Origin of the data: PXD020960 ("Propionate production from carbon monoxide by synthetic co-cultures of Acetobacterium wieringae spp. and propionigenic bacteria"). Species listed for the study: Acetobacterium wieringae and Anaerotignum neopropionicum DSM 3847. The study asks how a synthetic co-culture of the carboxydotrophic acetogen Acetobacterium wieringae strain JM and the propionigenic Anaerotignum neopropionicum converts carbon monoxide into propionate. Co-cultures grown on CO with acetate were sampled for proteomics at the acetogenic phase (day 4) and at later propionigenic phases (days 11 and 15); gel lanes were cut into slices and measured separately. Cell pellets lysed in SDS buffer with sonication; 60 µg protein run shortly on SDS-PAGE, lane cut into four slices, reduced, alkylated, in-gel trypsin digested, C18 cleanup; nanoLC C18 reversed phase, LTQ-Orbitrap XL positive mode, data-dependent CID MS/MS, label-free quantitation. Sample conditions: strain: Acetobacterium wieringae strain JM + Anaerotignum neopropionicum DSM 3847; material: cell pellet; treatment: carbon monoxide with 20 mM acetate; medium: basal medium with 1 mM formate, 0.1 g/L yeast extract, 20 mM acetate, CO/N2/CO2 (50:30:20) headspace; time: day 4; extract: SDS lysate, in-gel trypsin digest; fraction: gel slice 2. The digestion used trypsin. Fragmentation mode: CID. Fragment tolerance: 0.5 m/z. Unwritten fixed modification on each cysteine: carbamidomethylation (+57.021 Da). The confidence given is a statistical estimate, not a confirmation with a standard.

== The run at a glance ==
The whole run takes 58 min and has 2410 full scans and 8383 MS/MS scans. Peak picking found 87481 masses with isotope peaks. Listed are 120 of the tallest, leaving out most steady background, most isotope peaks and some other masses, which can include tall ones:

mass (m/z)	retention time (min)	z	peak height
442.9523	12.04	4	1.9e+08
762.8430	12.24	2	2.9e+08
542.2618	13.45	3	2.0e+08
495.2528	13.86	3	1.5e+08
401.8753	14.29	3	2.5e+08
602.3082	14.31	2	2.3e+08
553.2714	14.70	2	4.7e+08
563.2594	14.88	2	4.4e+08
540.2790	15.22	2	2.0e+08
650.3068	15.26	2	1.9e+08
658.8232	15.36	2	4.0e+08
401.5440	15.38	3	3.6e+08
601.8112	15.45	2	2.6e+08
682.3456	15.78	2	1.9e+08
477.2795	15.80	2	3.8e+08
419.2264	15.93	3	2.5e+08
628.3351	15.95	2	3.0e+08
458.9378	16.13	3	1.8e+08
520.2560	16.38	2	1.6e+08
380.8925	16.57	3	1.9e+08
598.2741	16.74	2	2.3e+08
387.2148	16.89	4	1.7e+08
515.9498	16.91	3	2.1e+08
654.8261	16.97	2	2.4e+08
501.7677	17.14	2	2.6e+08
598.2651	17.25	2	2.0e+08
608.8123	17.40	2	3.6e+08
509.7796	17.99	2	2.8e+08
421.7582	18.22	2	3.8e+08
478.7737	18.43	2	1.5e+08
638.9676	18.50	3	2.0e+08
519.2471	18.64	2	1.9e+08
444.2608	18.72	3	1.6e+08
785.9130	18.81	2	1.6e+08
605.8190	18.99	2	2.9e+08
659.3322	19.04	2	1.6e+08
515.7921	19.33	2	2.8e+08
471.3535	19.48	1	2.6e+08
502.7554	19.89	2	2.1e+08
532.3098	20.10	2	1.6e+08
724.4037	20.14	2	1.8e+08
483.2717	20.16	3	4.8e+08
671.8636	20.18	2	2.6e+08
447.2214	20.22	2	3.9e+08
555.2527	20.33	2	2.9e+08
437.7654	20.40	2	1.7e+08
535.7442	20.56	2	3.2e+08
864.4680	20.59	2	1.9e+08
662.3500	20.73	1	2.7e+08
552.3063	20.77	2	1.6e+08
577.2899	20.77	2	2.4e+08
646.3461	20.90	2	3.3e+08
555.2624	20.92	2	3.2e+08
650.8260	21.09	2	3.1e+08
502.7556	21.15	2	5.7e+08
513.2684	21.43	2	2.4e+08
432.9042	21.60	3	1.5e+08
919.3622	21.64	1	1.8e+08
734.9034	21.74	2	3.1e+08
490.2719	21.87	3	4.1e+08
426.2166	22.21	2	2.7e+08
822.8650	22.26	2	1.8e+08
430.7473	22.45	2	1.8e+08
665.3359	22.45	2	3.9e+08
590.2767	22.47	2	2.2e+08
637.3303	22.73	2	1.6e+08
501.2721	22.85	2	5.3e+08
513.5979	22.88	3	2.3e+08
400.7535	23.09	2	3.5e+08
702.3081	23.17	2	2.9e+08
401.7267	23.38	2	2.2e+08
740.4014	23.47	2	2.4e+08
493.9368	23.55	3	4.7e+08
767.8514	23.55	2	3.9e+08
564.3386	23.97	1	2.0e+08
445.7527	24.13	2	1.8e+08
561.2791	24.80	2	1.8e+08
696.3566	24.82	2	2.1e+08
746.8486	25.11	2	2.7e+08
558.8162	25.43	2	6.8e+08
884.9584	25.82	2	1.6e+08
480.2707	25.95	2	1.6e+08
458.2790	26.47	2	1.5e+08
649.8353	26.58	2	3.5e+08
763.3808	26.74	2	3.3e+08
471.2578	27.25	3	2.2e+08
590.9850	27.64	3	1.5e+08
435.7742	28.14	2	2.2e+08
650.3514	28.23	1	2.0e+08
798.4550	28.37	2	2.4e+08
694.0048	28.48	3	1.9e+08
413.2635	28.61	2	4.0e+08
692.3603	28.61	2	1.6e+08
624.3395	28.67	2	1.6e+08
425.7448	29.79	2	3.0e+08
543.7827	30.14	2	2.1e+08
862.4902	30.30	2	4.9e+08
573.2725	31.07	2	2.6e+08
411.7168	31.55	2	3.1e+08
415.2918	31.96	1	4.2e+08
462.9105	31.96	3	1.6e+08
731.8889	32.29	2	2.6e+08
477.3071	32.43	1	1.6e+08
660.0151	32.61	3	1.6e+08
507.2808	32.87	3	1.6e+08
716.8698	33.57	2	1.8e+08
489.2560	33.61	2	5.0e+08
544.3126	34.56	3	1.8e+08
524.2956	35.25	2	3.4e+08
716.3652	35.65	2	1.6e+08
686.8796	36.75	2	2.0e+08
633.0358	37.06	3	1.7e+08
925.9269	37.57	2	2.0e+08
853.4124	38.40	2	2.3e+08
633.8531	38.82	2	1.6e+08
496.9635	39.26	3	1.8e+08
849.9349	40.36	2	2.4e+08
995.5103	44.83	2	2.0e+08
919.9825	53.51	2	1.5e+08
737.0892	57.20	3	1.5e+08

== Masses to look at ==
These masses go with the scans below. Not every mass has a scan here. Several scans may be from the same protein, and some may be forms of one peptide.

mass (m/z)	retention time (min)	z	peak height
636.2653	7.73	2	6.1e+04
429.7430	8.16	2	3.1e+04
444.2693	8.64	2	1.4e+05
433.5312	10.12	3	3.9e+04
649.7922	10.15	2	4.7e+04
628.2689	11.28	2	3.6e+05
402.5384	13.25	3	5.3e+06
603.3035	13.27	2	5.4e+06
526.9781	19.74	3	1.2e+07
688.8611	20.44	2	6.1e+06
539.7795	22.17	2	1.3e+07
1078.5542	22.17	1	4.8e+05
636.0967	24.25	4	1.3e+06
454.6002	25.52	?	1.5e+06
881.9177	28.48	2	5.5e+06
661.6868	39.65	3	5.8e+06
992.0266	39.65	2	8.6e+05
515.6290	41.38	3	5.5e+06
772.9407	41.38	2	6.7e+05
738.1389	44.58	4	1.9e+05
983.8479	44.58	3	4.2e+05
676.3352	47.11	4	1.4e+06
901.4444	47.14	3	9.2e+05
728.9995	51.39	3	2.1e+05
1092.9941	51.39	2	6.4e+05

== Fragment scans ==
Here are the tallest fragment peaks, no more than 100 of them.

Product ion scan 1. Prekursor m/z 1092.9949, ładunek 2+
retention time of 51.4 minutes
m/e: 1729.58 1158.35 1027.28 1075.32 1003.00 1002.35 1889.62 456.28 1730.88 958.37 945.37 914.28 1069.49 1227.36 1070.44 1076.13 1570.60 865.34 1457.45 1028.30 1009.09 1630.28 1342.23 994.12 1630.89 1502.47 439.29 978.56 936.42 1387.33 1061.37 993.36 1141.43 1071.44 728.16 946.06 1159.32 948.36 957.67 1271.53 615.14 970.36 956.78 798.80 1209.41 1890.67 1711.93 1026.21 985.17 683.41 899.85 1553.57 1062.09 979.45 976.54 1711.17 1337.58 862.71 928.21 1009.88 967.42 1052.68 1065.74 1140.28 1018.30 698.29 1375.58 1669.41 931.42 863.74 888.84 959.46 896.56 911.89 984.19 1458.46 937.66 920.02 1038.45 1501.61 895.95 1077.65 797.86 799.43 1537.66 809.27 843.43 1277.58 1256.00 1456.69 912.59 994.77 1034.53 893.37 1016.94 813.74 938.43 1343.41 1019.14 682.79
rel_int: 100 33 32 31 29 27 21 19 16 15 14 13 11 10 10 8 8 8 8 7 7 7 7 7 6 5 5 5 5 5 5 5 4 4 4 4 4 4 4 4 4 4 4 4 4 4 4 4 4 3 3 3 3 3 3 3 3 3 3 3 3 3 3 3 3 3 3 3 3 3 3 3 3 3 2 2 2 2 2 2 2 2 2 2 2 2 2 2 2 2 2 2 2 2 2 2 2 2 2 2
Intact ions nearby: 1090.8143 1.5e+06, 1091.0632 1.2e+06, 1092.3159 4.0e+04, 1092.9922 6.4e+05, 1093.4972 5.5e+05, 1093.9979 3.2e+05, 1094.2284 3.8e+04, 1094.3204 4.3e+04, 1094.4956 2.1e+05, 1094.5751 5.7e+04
Rank 1: DLTDAVIDAIAECDKVCNY, 0.99
Protein: tRNA-2-methylthio-N(6)-dimethylallyladenosine synthase (miaB_2, A0A1F2PED8)
Ions assigned:
y3 456.28
y7 958.37
y9 1158.35
y10 1271.53
y12 1457.45
y13 1570.60
b6 615.14
b7 728.16
b8 843.43
b9 914.28
b10 1027.28
b12 1227.36
b14 1502.47
b16 1729.58
b17 1889.62
b17++ 945.37
b18++ 1002.35
y9-H2O 1140.28
y13-NH3 1553.57
b12-H2O 1209.41
y7 13C 959.46
b10 13C 1028.30
y9 13C 1159.32
y12 13C 1458.46
b17 13C 1890.67

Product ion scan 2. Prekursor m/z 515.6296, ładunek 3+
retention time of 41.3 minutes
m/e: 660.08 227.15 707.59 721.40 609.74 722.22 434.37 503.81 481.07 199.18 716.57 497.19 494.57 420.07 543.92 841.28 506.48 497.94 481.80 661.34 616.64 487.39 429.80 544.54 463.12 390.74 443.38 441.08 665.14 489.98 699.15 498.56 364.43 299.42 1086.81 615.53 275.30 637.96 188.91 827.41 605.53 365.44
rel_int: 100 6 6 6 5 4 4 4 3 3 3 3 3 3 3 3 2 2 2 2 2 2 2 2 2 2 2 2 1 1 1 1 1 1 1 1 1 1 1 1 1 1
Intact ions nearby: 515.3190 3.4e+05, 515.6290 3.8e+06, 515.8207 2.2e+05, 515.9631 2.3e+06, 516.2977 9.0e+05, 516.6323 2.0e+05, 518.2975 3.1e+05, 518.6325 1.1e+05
Rank 1: LITMVELEEAIKR, 0.99
Protein: ATP-dependent zinc metalloprotease FtsH (ftsH, A0ABY6HMB8)
Ions assigned:
y8++ 494.57
y9++ 543.92
y10++ 609.74
y11++ 660.08
y12++ 716.57
b2 227.15
y12-H2O++ 707.59
a2 199.18

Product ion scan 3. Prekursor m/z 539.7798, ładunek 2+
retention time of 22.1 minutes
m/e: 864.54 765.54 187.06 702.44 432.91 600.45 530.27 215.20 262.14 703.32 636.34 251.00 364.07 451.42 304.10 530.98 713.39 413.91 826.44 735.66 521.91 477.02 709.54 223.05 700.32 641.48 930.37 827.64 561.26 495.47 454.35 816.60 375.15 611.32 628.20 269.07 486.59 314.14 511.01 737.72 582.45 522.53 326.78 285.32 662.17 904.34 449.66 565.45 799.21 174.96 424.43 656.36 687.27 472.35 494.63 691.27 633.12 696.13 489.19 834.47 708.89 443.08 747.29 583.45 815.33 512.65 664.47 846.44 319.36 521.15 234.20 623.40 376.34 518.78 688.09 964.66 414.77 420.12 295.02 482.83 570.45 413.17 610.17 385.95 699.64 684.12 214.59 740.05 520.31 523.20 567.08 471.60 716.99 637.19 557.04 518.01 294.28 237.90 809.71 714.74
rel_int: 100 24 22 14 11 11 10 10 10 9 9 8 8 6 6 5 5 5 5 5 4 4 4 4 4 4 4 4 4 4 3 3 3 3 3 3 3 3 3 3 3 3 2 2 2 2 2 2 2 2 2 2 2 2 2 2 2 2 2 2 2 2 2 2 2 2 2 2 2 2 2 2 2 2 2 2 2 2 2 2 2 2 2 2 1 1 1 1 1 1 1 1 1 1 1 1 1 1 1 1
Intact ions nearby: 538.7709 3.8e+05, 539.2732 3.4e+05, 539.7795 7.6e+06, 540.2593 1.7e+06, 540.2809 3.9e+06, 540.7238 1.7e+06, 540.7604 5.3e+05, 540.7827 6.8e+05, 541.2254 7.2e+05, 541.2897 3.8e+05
Rank 1: TIVENAFER, 0.99
Protein: ATP-dependent zinc metalloprotease FtsH (ftsH, A0ABY6HMB8)
Ions assigned:
y2 304.10
y3 451.42
y5 636.34
y6 765.54
y7 864.54
y7++ 432.91
b2 215.20
b3 314.14
b6-NH3 611.32
a2 187.06
a6 600.45
y5 13C 637.19

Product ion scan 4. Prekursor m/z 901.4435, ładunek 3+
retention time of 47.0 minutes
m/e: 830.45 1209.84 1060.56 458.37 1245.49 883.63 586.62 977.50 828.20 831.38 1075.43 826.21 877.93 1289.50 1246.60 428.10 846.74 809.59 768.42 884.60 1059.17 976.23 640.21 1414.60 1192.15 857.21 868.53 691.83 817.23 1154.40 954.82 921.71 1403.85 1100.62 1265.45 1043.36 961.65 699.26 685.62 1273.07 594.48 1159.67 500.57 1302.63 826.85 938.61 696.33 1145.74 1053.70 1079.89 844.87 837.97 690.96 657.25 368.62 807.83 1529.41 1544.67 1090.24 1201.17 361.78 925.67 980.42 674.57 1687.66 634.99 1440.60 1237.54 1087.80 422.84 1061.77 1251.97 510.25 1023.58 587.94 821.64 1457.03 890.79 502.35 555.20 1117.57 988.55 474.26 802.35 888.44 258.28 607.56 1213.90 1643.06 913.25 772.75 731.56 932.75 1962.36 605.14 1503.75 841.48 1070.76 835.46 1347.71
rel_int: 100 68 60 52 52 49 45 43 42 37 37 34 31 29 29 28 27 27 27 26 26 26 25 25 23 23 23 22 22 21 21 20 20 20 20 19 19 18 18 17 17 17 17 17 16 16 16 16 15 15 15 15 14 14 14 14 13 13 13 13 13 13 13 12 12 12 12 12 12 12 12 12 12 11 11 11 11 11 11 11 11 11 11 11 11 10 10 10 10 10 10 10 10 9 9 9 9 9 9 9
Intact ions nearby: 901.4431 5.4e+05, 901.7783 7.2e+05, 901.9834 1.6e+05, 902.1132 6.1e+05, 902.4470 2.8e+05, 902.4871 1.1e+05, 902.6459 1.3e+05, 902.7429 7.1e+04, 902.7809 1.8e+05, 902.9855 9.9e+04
Rank 1: NVAGADEEKEELEEVVDFLKAPDR, 0.99
Protein: ATP-dependent zinc metalloprotease FtsH (ftsH, A0ABY6HMB8)
Ions assigned:
y4 458.37
y5 586.62
y7 846.74
y8 961.65
y9 1060.56
y10 1159.67
y14++ 830.45
y17++ 1023.58
y19++ 1145.74
y21++ 1209.84
y22++ 1245.49
b7 657.25
b13 1414.60
b14++ 772.75
b19++ 1059.17
b6-H2O 510.25
b8-H2O 768.42

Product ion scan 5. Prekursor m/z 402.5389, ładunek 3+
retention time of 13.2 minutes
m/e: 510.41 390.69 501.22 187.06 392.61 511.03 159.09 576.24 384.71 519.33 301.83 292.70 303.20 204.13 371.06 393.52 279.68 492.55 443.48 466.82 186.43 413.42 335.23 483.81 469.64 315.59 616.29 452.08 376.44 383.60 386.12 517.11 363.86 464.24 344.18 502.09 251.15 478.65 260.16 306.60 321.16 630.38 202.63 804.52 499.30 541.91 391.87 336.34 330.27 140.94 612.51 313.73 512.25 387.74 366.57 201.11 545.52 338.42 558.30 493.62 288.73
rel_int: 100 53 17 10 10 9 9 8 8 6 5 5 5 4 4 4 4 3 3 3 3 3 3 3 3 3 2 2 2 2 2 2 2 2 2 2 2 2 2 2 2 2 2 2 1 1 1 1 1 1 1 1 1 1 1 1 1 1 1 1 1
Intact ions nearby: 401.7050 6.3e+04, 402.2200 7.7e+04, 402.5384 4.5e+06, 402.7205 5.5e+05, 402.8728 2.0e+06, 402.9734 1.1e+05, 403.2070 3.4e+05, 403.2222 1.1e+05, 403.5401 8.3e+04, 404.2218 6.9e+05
Rank 1: DASKDLGDTVGK, 0.99
Protein: Homoserine dehydrogenase (FXB42_04500, A0A5D0WTC0)
Ions assigned:
y2 204.13
y3 303.20
y5 519.33
y6 576.24
y9++ 466.82
y10++ 510.41
b2 187.06
b5 517.11
b6++ 315.59
y6-H2O++ 279.68
b8-H2O++ 392.61
a2 159.09
y5-H2O or y10-H2O++ 501.22

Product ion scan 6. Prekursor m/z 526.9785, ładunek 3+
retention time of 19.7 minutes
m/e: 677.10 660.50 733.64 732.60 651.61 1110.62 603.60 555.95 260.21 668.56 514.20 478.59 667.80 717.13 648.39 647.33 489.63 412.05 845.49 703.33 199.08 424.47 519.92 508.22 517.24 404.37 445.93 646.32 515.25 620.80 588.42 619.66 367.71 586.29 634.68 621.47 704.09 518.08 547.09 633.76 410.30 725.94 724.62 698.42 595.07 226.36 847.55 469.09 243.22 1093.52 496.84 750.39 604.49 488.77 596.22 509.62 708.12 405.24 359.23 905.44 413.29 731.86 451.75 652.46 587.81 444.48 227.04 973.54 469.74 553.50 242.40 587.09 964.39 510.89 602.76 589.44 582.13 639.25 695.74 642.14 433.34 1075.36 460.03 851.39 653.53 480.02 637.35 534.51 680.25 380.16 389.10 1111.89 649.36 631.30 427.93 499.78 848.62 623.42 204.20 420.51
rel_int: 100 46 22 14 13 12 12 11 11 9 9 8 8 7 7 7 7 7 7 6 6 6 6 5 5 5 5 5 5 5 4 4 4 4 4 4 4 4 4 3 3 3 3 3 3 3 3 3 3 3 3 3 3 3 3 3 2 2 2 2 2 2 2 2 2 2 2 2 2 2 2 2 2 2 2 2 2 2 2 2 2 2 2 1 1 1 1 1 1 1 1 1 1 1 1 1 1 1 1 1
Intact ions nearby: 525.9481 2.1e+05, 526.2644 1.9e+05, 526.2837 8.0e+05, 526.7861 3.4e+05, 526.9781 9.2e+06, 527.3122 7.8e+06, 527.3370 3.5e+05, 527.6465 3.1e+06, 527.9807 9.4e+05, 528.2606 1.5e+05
Rank 1: none found

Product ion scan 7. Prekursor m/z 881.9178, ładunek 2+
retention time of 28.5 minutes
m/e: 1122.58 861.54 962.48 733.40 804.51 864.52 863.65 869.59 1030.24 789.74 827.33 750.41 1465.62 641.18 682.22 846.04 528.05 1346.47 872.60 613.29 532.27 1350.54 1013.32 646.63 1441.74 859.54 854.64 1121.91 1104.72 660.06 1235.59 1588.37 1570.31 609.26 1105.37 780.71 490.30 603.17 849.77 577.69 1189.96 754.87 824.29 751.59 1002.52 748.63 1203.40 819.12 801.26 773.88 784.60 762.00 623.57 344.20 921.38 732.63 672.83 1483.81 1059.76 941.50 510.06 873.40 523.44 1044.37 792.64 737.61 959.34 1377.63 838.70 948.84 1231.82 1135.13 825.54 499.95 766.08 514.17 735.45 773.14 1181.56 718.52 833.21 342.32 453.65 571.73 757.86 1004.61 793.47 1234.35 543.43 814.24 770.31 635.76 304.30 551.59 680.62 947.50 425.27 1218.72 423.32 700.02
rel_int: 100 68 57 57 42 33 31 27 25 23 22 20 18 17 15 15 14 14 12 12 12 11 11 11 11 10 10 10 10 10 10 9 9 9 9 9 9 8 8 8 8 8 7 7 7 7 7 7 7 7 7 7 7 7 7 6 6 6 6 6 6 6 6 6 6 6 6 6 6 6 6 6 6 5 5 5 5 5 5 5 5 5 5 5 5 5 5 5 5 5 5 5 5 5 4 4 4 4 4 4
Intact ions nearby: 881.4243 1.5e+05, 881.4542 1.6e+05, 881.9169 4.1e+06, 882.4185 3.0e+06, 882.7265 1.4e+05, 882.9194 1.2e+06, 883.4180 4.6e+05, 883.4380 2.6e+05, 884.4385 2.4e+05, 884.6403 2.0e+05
Rank 1: IALDDICTGASNDIER, 0.99
Protein: ATP-dependent zinc metalloprotease FtsH (ftsH, A0ABY6HMB8)
Ions assigned:
y2 304.30
y4 532.27
y6 733.40
y7 804.51
y8 861.54
y9 962.48
y10 1122.58
y11 1235.59
y12 1350.54
y13 1465.62
y14++ 789.74
b5 528.05
b6 641.18
b7 801.26
b9 959.34
b10 1030.24
b13 1346.47
y4-H2O 514.17
y10-NH3 1105.37
y11-H2O++ 609.26
b9-H2O 941.50
b14-H2O 1441.74
a6 613.29
a10 1002.52

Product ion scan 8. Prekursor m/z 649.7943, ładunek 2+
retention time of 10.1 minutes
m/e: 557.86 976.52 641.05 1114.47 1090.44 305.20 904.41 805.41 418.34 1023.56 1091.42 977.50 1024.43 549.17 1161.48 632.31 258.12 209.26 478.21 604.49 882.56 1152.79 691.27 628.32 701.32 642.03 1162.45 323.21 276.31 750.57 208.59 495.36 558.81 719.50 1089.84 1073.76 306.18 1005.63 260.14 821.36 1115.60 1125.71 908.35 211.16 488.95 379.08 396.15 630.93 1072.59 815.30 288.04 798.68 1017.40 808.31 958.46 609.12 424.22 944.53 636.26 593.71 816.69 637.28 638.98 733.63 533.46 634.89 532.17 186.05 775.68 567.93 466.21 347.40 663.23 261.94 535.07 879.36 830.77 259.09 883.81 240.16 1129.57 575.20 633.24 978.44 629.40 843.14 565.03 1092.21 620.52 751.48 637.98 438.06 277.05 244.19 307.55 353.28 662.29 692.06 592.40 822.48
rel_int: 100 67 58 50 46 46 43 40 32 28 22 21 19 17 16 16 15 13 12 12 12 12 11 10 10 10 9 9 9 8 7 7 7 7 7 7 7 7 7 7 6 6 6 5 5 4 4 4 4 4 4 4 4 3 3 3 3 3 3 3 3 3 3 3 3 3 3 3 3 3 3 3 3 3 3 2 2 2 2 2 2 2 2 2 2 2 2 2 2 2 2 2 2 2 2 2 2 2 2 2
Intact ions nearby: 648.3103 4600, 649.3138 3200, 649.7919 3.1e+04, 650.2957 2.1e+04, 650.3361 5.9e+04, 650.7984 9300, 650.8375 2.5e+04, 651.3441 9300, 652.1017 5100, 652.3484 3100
Rank 1: HANPCGIASDEK, 0.99
Protein: Bifunctional purine biosynthesis protein PurH (purH, A0A5D0WJE7)
Ions assigned:
y2 276.31
y4 478.21
y5 549.17
y6 662.29
y7 719.50
y8 879.36
y9 976.52
y10 1090.44
y11 1161.48
b2 209.26
b3 323.21
b7 750.57
b8 821.36
b9 908.35
b10 1023.56
y2-H2O 258.12
y7-H2O 701.32
y9-H2O 958.46
y10-H2O 1072.59
b3-H2O 305.20
parent-H2O++ 641.05
b7 13C 751.48
b8 13C 822.48
y9 13C 977.50
b10 13C 1024.43
y10 13C 1091.42
y11 13C 1162.45

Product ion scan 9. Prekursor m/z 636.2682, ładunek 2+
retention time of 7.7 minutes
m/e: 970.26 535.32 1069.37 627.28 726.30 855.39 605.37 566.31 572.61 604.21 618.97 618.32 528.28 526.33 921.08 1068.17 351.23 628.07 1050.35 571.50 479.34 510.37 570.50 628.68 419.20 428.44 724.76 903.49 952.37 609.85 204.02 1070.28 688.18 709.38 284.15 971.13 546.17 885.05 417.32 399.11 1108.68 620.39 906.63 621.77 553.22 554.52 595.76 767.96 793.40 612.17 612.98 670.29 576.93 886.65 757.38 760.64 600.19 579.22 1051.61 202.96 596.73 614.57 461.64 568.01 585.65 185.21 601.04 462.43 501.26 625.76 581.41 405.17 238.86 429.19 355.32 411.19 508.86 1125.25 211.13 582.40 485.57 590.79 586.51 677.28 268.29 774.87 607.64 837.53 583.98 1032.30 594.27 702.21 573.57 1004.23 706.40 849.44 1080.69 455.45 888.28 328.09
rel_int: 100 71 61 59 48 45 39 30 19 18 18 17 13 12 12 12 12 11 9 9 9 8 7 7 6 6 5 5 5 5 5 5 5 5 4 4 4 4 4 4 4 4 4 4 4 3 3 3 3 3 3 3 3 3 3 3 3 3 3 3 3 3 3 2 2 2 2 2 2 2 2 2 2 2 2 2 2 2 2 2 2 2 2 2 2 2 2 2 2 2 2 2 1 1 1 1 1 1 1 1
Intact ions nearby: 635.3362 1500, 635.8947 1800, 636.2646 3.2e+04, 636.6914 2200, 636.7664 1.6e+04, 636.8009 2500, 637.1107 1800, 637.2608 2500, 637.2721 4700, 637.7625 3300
Rank 1: TTVDECSQM(ox)GK, 0.99
Protein: Tm-1-like ATP-binding domain-containing protein (ACWI_08340, A0A1F2PK02)
Ions assigned:
y2 204.02
y3 351.23
y4 479.34
y5 566.31
y6 726.30
y7 855.39
y8 970.26
y9 1069.37
y9++ 535.32
b4 417.32
b5 546.17
b7 793.40
b8 921.08
b9 1068.17
y8-H2O 952.37
y9-H2O++ 526.33
b2-H2O 185.21
b3-H2O 284.15
b4-H2O 399.11
b5-H2O 528.28
b6-H2O 688.18
b8-H2O 903.49
b9-H2O 1050.35
parent-H2O++ 627.28
y8 13C 971.13
y9 13C 1070.28

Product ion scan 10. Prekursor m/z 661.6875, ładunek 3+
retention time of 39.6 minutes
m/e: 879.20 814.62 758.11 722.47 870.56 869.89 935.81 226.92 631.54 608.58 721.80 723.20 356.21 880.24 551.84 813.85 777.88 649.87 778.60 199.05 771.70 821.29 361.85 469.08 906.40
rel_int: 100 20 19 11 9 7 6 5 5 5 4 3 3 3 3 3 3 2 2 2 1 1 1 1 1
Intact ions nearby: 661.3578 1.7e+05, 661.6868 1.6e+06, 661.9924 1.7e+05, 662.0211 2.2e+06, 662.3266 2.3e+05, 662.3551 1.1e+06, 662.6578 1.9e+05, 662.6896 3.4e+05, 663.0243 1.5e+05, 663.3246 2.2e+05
Rank 1: LLELADIIHNEPSYEVK, 0.99
Protein: Bifunctional purine biosynthesis protein PurH (purH, A0A5D0WJE7)
Ions assigned:
y9++ 551.84
y10++ 608.58
y13++ 758.11
y14++ 814.62
y15++ 879.20
y16++ 935.81
b2 226.92
b3 356.21
b11++ 631.54
b13++ 723.20
y12++ or y6 722.47

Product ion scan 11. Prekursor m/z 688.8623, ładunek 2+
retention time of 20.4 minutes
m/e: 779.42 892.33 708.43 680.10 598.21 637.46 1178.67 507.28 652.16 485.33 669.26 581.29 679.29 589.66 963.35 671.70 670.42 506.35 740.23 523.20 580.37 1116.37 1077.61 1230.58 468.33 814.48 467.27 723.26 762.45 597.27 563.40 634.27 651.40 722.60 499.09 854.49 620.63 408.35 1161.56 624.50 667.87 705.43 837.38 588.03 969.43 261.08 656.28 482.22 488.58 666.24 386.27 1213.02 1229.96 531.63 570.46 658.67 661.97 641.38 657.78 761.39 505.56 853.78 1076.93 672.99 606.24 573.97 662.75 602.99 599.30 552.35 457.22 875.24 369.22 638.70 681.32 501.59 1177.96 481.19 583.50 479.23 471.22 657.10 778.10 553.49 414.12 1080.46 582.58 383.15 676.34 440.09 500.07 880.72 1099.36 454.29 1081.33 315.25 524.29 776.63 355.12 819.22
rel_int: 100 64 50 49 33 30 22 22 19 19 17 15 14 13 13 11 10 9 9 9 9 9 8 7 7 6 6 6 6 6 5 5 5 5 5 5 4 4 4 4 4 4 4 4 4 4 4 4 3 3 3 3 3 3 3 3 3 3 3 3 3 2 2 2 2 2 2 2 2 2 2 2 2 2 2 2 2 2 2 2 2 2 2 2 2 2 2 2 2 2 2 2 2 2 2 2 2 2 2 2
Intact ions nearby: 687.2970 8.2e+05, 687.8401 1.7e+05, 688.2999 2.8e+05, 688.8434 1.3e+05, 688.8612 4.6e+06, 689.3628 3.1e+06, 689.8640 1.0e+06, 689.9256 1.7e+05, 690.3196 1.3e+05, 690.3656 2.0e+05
Rank 1: VVTNAIAANDFNK, 0.99
Protein: Homoserine dehydrogenase (FXB42_04500, A0A5D0WTC0)
Ions assigned:
y2 261.08
y3 408.35
y4 523.20
y5 637.46
y6 708.43
y7 779.42
y8 892.33
y9 963.35
y9++ 482.22
y10 1077.61
y11 1178.67
y11++ 589.66
b5 485.33
b6 598.21
b7 669.26
b8 740.23
b9 854.49
b10 969.43
b11 1116.37
b12 1230.58
y7-H2O 761.39
y11-NH3 1161.56
b5-H2O 467.27
b5-NH3 468.33
b6-H2O 580.37
b6-NH3 581.29
b7-H2O 651.40
b7-NH3 652.16
b9-NH3 837.38
a4 386.27
a7 641.38
parent-H2O++ 680.10
y4 13C 524.29
b6 13C 599.30

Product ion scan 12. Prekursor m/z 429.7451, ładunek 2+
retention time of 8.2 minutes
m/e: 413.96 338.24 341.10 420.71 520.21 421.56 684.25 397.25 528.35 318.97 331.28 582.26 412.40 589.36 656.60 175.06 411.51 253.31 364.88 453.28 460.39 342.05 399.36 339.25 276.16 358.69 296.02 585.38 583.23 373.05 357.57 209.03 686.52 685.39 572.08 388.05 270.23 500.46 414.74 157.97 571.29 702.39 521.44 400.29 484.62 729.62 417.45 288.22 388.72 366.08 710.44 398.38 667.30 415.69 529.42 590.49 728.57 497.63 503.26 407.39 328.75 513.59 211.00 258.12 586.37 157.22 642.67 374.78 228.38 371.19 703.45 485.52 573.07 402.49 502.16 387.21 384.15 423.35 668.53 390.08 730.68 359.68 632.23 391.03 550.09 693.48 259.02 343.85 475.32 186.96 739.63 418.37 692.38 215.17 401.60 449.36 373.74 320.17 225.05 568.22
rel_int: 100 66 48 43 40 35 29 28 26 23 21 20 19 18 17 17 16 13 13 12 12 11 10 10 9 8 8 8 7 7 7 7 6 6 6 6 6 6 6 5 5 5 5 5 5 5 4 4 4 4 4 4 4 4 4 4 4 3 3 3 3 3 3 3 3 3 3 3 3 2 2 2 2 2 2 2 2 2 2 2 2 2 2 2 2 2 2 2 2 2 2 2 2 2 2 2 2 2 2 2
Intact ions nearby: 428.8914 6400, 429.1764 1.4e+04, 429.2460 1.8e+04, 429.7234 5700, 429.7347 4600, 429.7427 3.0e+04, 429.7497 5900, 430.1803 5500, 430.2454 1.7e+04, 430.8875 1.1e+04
Rank 1: LREEGVR, 0.90
Protein: Amidophosphoribosyltransferase (purF, A0A1F2PE36)
Ions assigned:
y1 175.06
y3 331.28
y4 460.39
y5 589.36
b2 270.23
b3 399.36
b4 528.35
b5 585.38
b6 684.25
b2-NH3 253.31
parent-H2O++ 420.71
b4 13C 529.42
b5 13C 586.37
y5 13C 590.49
b6 13C 685.39

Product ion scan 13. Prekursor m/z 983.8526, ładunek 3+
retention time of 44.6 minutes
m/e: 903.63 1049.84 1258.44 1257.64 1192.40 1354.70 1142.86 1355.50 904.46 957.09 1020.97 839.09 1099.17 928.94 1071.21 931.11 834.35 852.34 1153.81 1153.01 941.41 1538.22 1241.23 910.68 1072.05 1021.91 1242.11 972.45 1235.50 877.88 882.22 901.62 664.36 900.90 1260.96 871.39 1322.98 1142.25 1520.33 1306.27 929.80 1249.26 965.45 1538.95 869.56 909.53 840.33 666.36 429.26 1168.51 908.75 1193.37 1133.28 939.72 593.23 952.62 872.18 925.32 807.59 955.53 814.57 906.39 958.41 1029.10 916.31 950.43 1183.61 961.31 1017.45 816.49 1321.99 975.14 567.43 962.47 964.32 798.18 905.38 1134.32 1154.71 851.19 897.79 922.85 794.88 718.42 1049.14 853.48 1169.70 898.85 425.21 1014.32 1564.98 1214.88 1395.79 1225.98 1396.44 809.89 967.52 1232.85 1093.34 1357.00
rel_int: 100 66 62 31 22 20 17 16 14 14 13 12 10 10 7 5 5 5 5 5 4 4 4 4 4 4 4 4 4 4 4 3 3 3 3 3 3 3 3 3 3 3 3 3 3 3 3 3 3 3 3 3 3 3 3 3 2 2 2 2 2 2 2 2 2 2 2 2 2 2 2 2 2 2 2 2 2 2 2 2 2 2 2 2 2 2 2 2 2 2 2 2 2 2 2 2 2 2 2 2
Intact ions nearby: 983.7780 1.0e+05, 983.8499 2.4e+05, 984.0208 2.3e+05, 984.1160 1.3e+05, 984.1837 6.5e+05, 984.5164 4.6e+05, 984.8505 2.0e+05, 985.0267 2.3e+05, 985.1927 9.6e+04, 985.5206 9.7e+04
Rank 1: AGIPEVVSVGALDM(ox)VNFGAIETVPEKYK, 0.90
Protein: Tm-1-like ATP-binding domain-containing protein (ACWI_08340, A0A1F2PK02)
Ions assigned:
y5 664.36
y16++ 928.94
y18++ 1020.97
y19++ 1049.84
y20++ 1099.17
y21++ 1142.86
y24++ 1306.27
y25++ 1354.70
y25+++ 903.63
b7 666.36
b9 852.34
b10 909.53
y22++ or b24++ 1192.40
b9 13C 853.48

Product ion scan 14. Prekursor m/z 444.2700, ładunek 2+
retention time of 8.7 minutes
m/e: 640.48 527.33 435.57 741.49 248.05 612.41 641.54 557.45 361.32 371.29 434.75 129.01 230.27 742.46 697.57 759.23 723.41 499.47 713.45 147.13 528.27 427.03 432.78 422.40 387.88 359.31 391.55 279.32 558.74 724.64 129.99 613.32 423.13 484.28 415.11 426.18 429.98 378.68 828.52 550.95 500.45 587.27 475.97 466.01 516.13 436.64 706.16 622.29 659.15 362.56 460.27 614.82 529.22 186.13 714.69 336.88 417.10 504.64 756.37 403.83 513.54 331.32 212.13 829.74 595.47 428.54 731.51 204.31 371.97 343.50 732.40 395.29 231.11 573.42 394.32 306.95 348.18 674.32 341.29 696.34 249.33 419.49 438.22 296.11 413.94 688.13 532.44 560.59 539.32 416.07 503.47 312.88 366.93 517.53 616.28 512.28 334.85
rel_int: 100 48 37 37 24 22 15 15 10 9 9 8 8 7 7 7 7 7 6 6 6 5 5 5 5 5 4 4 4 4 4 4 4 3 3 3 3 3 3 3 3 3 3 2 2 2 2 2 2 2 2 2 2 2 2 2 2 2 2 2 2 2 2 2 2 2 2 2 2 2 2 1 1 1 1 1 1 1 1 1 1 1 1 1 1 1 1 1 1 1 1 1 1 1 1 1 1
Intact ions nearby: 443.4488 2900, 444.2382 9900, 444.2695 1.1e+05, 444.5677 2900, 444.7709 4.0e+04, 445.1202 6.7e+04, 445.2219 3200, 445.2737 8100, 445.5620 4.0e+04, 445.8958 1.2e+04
Rank 1: RSSPVITK, 0.99
Protein: Homoserine dehydrogenase (FXB42_04500, A0A5D0WTC0)
Ions assigned:
y1 147.13
y2 248.05
y3 361.32
y4 460.27
y5 557.45
b5 527.33
b6 640.48
b7 741.49
b7++ 371.29
y2-H2O 230.27
b7-H2O 723.41
a6 612.41
parent-H2O++ 435.57
b5 13C 528.27
b6 13C 641.54
b7 13C 742.46

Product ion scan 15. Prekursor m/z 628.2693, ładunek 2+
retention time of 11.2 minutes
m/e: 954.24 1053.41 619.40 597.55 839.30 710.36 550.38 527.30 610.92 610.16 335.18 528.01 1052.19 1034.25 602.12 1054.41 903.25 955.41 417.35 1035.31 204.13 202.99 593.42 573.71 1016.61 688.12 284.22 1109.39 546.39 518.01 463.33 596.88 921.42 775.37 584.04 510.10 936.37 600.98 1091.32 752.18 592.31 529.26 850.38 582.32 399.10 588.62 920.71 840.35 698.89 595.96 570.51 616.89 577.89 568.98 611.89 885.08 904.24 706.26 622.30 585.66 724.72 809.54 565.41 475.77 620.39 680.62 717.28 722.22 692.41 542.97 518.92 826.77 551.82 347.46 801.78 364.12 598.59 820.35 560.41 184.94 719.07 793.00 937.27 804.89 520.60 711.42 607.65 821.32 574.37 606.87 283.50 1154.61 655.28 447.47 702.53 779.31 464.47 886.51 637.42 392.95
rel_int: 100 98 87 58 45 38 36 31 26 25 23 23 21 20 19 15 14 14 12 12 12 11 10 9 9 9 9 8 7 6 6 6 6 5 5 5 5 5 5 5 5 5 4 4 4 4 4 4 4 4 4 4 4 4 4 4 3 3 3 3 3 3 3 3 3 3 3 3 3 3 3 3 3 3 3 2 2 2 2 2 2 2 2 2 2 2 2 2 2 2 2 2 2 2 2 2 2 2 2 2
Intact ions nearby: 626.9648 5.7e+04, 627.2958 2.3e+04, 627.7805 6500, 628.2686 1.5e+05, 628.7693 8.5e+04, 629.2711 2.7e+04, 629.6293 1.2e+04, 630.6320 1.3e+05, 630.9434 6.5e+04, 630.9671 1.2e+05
Relative to scan 9, this peptide measures about 16.00 Da lighter. Recurring here: scan 9's b4, b8 and y2. Moved by the same mass: that scan's b9 to 1052.19, y3 to 335.18, y4 to 463.33, y5 to 550.38, y6 to 710.36.
Rank 1: TTVDECSQMGK, 0.99
Protein: Tm-1-like ATP-binding domain-containing protein (ACWI_08340, A0A1F2PK02)
Ions assigned:
y2 204.13
y3 335.18
y4 463.33
y5 550.38
y6 710.36
y7 839.30
y8 954.24
y9 1053.41
y9++ 527.30
y10 1154.61
b2 202.99
b4 417.35
b6 706.26
b8 921.42
b9 1052.19
b10 1109.39
y8-H2O 936.37
b3-H2O 284.22
b4-H2O 399.10
b6-H2O 688.12
b7-H2O 775.37
b8-H2O 903.25
b9-H2O 1034.25
b10-H2O 1091.32
parent-H2O++ 619.40
y4 13C 464.47
y6 13C 711.42
y7 13C 840.35
y8 13C 955.41
b9-H2O 13C 1035.31
y9 13C 1054.41

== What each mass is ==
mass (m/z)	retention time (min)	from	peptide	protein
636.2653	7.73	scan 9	TTVDECSQM(ox)GK	Tm-1-like ATP-binding domain-containing protein (A0A1F2PK02)
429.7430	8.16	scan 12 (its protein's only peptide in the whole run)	LREEGVR	purF (rests on one peptide)
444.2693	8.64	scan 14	RSSPVITK	Homoserine dehydrogenase (A0A5D0WTC0)
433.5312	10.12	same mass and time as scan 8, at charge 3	HANPCGIASDEK	purH
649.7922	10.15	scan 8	HANPCGIASDEK	purH
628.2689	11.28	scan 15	TTVDECSQMGK	Tm-1-like ATP-binding domain-containing protein (A0A1F2PK02)
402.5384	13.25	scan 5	DASKDLGDTVGK	Homoserine dehydrogenase (A0A5D0WTC0)
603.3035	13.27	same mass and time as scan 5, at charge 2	DASKDLGDTVGK	Homoserine dehydrogenase (A0A5D0WTC0)
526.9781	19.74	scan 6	unknown	-
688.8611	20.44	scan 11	VVTNAIAANDFNK	Homoserine dehydrogenase (A0A5D0WTC0)
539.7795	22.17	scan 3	TIVENAFER	ftsH
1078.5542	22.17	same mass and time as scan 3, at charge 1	TIVENAFER	ftsH
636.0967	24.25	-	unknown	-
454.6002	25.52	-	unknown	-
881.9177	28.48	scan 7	IALDDICTGASNDIER	ftsH
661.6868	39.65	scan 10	LLELADIIHNEPSYEVK	purH
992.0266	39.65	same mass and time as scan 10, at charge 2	LLELADIIHNEPSYEVK	purH
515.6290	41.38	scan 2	LITMVELEEAIKR	ftsH
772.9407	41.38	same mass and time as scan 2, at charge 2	LITMVELEEAIKR	ftsH
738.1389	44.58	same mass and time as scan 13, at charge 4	AGIPEVVSVGALDM(ox)VNFGAIETVPEKYK	Tm-1-like ATP-binding domain-containing protein (A0A1F2PK02)
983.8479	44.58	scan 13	AGIPEVVSVGALDM(ox)VNFGAIETVPEKYK	Tm-1-like ATP-binding domain-containing protein (A0A1F2PK02)
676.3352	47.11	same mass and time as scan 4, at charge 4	NVAGADEEKEELEEVVDFLKAPDR	ftsH
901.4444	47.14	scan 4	NVAGADEEKEELEEVVDFLKAPDR	ftsH
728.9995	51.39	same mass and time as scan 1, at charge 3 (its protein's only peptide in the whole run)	DLTDAVIDAIAECDKVCNY	tRNA-2-methylthio-N(6)-dimethylallyladenosine synthase (A0A1F2PED8) (rests on one peptide)
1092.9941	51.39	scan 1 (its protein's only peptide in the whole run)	DLTDAVIDAIAECDKVCNY	tRNA-2-methylthio-N(6)-dimethylallyladenosine synthase (A0A1F2PED8) (rests on one peptide)

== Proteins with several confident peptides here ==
- Scans 2, 3, 4 and 7: 4 peptides of ATP-dependent zinc metalloprotease FtsH (ftsH, A0ABY6HMB8). These scans cover residues 150-173, 376-388, 475-490 and 547-555 of its 608 residues.
- Scans 5, 11 and 14: 3 peptides of Homoserine dehydrogenase (FXB42_04500, A0A5D0WTC0). These scans cover residues 37-44, 49-60 and 386-398 of its 417 residues.
- Scans 8 and 10: 2 peptides of Bifunctional purine biosynthesis protein PurH (purH, A0A5D0WJE7). These scans cover residues 274-285 and 349-365 of its 509 residues.
- Scans 9, 13 and 15: 2 peptides of Tm-1-like ATP-binding domain-containing protein (ACWI_08340, A0A1F2PK02). These scans cover residues 268-295 and 311-321 of its 405 residues.